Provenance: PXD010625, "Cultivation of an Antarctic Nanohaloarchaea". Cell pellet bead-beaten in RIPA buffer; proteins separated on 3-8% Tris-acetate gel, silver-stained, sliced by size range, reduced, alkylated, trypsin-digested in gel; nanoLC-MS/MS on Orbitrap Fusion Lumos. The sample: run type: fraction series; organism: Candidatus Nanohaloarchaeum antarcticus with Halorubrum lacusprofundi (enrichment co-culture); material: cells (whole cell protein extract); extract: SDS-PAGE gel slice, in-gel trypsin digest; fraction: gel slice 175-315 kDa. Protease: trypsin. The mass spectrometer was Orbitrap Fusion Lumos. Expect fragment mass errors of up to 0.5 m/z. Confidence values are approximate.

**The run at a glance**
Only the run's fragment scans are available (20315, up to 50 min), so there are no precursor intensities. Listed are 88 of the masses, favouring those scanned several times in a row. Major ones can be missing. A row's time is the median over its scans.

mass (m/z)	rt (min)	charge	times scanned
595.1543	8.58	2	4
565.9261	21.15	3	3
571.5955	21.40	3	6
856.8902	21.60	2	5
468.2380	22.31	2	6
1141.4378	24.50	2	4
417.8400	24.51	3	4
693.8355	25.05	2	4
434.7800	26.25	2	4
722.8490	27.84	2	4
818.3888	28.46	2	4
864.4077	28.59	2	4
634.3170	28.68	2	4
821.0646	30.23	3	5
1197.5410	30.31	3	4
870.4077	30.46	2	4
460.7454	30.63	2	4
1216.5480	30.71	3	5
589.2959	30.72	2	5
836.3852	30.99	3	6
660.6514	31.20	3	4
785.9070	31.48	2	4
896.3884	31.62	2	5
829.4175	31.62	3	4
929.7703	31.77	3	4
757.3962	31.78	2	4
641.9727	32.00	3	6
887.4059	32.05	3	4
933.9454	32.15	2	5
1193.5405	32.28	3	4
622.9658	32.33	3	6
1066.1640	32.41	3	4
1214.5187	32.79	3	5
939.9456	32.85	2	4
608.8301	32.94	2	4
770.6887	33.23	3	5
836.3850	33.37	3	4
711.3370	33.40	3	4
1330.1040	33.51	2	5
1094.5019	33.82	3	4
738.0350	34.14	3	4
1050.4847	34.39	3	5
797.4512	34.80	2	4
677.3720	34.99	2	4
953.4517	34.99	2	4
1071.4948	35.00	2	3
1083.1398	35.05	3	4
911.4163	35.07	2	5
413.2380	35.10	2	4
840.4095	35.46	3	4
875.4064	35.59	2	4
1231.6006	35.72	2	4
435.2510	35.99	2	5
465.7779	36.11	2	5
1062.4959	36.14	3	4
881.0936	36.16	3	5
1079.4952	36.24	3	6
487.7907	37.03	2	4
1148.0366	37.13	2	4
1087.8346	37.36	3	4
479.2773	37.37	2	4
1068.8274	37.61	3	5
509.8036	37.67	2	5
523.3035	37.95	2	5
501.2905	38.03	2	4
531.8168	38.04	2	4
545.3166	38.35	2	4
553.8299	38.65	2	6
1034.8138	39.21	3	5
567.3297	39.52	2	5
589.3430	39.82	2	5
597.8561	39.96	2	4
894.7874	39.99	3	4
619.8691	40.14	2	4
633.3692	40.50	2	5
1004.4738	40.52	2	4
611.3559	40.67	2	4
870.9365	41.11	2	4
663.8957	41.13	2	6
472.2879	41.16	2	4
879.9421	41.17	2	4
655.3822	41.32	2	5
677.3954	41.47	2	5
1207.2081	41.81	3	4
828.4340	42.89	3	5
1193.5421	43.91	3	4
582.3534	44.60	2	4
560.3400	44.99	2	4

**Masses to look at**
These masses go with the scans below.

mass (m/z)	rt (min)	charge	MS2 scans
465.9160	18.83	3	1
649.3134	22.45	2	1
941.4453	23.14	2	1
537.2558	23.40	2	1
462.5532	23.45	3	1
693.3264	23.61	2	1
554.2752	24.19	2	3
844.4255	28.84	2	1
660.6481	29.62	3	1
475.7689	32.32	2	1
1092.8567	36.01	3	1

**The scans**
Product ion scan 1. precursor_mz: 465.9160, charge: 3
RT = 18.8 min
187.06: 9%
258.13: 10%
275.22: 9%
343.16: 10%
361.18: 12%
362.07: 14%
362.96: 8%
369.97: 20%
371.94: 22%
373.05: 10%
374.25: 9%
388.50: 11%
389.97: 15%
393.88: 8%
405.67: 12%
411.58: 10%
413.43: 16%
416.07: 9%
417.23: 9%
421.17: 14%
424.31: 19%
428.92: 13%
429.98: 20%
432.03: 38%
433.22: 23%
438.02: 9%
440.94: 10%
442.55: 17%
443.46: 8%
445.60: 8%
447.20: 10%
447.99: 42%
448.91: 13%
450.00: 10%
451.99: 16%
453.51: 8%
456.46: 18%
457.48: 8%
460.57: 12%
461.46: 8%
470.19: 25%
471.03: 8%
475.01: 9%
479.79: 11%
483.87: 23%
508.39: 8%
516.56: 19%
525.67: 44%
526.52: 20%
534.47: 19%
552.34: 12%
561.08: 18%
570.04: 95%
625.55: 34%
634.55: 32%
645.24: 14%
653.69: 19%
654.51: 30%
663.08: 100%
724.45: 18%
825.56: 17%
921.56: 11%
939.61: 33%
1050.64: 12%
Best match: AGEAQNTAHQLKK
Certainty: very high, 99%
Marked peaks: b3 (258.13); y2 (275.22); y3 (388.50); y7(2+) (413.43); b9-H2O(2+) (432.03); b9(2+) (440.94); y12(3+) (442.55); y4 (516.56); y9(2+) (534.47); y10(2+) (570.04); b12(2+) (625.55); y11(2+) (634.55); y12(2+) (663.08); y6 (724.45); y7 (825.56); y8 (939.61)

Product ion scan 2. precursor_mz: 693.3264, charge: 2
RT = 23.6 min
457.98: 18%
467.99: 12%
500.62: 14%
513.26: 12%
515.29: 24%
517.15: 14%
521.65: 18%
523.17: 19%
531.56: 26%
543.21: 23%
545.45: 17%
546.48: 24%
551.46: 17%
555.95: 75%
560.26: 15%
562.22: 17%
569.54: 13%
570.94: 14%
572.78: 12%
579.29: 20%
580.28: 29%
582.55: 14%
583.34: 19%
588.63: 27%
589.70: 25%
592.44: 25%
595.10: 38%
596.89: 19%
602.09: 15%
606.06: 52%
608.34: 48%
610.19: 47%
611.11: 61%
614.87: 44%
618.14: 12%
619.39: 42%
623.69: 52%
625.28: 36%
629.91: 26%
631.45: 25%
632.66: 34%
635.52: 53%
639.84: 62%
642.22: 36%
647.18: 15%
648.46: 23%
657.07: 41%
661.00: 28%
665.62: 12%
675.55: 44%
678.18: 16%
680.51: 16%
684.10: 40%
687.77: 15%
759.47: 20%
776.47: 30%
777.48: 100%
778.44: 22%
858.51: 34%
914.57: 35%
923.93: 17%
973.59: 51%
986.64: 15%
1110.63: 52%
Best match: FQHDVEDGVSPR
Certainty: very high, 99%
Marked peaks: y5 (515.29); y10(2+) (555.95); prec-H2O(2+) (684.10); y7 (759.47); y8 (858.51); y9 (973.59); y10 (1110.63)

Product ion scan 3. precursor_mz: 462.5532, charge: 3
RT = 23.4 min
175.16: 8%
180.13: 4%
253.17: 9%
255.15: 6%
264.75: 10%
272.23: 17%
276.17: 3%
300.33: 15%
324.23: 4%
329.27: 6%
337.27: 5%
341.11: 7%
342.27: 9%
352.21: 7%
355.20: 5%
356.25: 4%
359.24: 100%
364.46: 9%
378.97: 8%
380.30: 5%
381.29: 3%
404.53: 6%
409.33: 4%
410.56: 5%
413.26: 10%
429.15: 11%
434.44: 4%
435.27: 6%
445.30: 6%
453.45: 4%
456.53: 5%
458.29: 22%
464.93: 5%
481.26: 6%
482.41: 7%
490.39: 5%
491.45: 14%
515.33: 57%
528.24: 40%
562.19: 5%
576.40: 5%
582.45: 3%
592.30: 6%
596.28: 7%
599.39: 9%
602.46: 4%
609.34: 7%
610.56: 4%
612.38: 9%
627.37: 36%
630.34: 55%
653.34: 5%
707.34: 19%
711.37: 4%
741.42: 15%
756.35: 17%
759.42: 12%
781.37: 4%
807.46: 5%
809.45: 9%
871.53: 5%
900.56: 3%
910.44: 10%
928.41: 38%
Best match: FQHDVEDGVSPR
Certainty: very high, 99%
Marked peaks: y1 (175.16); y3(2+) (180.13); y2-NH3 (255.15); b4(2+) (264.75); y2 (272.23); b2 (276.17); y3-NH3 (342.27); y3 (359.24); b6(2+) (378.97); y7(2+) (380.30); b3 (413.26); y4 (458.29); y5 (515.33); b4 (528.24); b5-H2O (609.34); y6-H2O (612.38); b5 (627.37); y6 (630.34); y7-H2O (741.42); b6 (756.35); y7 (759.42); b7 (871.53); b8-H2O (910.44); b8 (928.41)

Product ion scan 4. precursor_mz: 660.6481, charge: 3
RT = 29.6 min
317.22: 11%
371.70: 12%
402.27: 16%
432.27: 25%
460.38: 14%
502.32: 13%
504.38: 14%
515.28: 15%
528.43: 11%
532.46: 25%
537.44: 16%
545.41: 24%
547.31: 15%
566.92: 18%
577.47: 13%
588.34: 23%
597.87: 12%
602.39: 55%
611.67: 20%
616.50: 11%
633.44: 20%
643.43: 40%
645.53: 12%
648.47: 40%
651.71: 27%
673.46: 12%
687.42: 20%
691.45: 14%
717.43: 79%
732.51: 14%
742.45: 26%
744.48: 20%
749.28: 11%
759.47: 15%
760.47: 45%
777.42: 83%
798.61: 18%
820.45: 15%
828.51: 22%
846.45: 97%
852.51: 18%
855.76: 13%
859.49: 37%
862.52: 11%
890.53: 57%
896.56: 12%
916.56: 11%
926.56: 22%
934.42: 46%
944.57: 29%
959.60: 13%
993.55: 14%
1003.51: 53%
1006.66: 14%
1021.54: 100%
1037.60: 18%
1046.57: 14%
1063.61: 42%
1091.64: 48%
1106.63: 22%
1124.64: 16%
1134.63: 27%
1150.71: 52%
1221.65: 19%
Best match: IYAREDADSIEDGLDAAR
Certainty: very high, 99%
Marked peaks: y3 (317.22); y4 (432.27); b9-H2O(2+) (502.32); b4 (504.38); y5 (545.41); y6 (602.39); b5 (633.44); y7 (717.43); y8 (846.45); y16(2+) (852.51); b8 or y17(2+) (934.42); y9 (959.60); b9-H2O (1003.51); b9 (1021.54); y10 (1046.57); b10 (1134.63)

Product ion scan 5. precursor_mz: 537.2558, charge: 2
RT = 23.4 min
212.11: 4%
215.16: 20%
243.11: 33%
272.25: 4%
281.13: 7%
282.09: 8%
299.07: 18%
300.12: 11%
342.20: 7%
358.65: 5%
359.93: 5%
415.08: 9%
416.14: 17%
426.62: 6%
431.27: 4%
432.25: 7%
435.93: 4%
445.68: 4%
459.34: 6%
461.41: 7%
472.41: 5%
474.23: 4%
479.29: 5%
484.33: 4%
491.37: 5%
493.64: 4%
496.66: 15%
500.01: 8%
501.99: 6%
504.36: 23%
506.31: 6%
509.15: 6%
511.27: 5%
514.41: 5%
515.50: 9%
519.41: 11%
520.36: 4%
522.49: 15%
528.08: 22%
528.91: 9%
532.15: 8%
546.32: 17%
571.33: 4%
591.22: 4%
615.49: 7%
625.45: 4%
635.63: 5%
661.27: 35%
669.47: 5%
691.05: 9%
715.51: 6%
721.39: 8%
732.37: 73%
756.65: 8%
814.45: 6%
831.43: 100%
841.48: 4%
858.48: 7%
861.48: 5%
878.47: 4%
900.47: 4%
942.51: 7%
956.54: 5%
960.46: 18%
Best match: LEVADNC[Carbamidomethyl]PR
Certainty: very high, 99%
Marked peaks: a2 (215.16); b2 (243.11); y2 (272.25); b3 (342.20); y7(2+) (416.14); y3 (432.25); y4 (546.32); y5 (661.27); y6 (732.37); y7-NH3 (814.45); y7 (831.43); y8-H2O (942.51); y8 (960.46)

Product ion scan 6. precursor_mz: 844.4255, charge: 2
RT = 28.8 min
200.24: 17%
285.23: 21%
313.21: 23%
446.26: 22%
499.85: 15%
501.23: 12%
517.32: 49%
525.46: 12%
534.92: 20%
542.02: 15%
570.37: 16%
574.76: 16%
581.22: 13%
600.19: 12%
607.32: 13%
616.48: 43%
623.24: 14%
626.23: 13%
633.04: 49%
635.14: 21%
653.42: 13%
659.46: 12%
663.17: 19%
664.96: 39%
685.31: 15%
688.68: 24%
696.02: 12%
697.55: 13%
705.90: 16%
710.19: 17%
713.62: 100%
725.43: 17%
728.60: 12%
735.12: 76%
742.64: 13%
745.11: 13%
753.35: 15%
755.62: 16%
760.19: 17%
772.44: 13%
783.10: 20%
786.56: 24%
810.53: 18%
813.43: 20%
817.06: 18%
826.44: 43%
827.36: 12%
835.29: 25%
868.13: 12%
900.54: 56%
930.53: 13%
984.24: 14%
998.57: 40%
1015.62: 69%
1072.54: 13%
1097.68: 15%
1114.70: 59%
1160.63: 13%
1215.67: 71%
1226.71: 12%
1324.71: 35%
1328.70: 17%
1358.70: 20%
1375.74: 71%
Best match: AGAIC[Carbamidomethyl]TVDGNLVAGNQK
Certainty: very high, 99%
Marked peaks: b3 (200.24); a4 (285.23); b4 (313.21); y4 (446.26); y5 (517.32); y6 (616.48); y14(2+) (745.11); y8-NH3 (826.44); y9 (900.54); y10-NH3 (998.57); y10 (1015.62); b11 (1072.54); y11 (1114.70); y12 (1215.67); y13-NH3 (1358.70); y13 (1375.74)

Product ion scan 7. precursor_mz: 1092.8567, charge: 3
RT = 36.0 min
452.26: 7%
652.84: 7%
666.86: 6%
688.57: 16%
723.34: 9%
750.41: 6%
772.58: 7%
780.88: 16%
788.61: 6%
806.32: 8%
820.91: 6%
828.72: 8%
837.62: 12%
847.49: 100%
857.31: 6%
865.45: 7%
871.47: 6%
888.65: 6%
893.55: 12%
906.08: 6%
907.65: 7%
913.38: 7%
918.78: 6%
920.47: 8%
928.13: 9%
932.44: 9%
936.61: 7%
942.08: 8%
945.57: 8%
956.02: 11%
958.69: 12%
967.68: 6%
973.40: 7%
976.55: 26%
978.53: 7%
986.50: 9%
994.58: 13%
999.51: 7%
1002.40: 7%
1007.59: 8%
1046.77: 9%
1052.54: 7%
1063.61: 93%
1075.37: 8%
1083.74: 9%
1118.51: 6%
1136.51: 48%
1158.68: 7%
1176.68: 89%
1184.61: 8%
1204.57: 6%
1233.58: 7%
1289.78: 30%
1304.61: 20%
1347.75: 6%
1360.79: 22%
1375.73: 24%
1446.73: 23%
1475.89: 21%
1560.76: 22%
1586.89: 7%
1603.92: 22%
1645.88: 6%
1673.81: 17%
Best match: ASAFTDYHGGEPAAANIQDAILSEPNAIYNR
Certainty: very high, 99%
Marked peaks: y3 (452.26); b13(2+) (652.84); b14(2+) (688.57); y6 (750.41); b16(2+) (780.88); b17(2+) (837.62); y7 (847.49); a8 (865.45); b8 (893.55); b9-H2O (932.44); y8 (976.55); b20(2+) (994.58); b10 (1007.59); y9 (1063.61); b11-H2O (1118.51); b11 (1136.51); y10-H2O (1158.68); y10 (1176.68); b12 (1233.58); y11 (1289.78); b13 (1304.61); y12 (1360.79); b14 (1375.73); b15 (1446.73); y13 (1475.89); b16 (1560.76); y14-NH3 (1586.89); y14 (1603.92); b17 (1673.81)

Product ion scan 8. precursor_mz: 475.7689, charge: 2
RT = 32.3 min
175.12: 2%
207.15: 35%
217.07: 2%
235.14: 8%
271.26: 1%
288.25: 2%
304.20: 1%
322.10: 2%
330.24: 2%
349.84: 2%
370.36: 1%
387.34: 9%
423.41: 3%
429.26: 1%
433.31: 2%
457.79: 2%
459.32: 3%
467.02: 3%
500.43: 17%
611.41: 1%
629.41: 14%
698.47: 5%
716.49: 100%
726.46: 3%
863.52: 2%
Best match: SFSEIVLR
Certainty: very high, 99%
Marked peaks: y1 (175.12); a2 (207.15); b2 (235.14); y2-NH3 (271.26); y2 (288.25); b3-H2O (304.20); b3 (322.10); y6-H2O(2+) (349.84); y3 (387.34); b4-H2O (433.31); prec-H2O(2+) (467.02); y4 (500.43); y5-H2O (611.41); y5 (629.41); y6-H2O (698.47); y6 (716.49); y7 (863.52)

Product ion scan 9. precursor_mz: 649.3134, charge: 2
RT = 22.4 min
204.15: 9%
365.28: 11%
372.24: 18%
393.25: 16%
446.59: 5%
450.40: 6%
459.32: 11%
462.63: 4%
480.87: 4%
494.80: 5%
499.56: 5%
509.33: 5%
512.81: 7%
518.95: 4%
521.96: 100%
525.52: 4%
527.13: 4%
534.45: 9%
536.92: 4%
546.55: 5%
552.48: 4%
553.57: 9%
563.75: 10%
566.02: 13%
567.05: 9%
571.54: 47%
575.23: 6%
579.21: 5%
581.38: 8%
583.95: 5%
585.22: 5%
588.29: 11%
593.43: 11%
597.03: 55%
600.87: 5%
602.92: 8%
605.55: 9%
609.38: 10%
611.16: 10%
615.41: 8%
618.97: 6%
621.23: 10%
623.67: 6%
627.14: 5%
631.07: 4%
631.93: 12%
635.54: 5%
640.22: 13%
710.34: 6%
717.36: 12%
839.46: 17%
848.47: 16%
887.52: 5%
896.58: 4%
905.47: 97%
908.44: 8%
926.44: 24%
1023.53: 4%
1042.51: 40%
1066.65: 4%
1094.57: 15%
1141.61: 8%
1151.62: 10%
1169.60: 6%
Best match: GVVHGMEESPAGK
Certainty: very high, 99%
Marked peaks: y2 (204.15); a4 (365.28); y4 (372.24); b4 (393.25); b5 (450.40); y5 (459.32); y10(2+) (521.96); y11(2+) (571.54); b6 (581.38); y6 (588.29); prec-H2O(2+) (640.22); b7 (710.34); y7 (717.36); b8 (839.46); y8 (848.47); y9-H2O (887.52); y9 (905.47); b9-H2O (908.44); b9 (926.44); b10 (1023.53); y10 (1042.51); b11 (1094.57); y11 (1141.61); b12 (1151.62)

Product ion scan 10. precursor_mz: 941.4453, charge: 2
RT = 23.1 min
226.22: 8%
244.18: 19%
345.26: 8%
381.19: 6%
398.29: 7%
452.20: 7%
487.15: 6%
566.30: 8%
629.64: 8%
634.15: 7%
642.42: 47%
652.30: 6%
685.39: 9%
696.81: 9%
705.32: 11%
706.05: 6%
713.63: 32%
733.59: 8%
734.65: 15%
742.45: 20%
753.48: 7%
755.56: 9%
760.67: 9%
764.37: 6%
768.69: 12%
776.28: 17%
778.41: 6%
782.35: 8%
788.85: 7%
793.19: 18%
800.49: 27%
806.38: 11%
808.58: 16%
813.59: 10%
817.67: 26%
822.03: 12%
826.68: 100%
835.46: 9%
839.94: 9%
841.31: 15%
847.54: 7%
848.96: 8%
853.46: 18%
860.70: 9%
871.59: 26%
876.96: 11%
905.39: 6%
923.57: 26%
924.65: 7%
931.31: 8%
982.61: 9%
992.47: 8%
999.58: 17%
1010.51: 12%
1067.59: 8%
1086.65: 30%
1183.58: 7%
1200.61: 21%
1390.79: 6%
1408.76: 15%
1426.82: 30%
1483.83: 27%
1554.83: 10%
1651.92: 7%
Best match: none found

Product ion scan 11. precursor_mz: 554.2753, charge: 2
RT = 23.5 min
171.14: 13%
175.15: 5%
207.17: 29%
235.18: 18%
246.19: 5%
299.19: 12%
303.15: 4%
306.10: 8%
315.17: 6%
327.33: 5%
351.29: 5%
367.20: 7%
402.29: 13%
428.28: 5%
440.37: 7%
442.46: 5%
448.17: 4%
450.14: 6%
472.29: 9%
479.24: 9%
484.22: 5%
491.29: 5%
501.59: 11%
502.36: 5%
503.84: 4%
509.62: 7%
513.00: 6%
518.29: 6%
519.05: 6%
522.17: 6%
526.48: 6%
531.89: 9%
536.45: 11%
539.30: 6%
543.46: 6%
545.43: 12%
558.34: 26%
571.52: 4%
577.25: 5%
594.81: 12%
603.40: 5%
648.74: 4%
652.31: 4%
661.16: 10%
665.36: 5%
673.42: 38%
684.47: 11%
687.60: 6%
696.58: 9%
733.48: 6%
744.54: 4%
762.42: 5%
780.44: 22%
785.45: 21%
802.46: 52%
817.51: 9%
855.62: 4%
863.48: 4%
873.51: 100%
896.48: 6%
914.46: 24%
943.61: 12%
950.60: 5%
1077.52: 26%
Best match: AYAEDGVVQR
Certainty: very high, 99%
Marked peaks: y1 (175.15); a2 (207.17); b2 (235.18); y2 (303.15); b3 (306.10); y3 (402.29); prec-H2O(2+) (545.43); y5 (558.34); y6 (673.42); y7-NH3 (785.45); y7 (802.46); y8 (873.51)

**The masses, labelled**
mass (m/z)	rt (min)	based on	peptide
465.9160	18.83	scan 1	AGEAQNTAHQLKK
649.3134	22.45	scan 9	GVVHGMEESPAGK
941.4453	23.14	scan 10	unknown
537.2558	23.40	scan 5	LEVADNC[Carbamidomethyl]PR
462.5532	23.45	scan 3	FQHDVEDGVSPR
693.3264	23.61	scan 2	FQHDVEDGVSPR
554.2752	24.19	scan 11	AYAEDGVVQR
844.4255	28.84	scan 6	AGAIC[Carbamidomethyl]TVDGNLVAGNQK
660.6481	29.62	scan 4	IYAREDADSIEDGLDAAR
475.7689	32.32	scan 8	SFSEIVLR
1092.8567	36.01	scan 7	ASAFTDYHGGEPAAANIQDAILSEPNAIYNR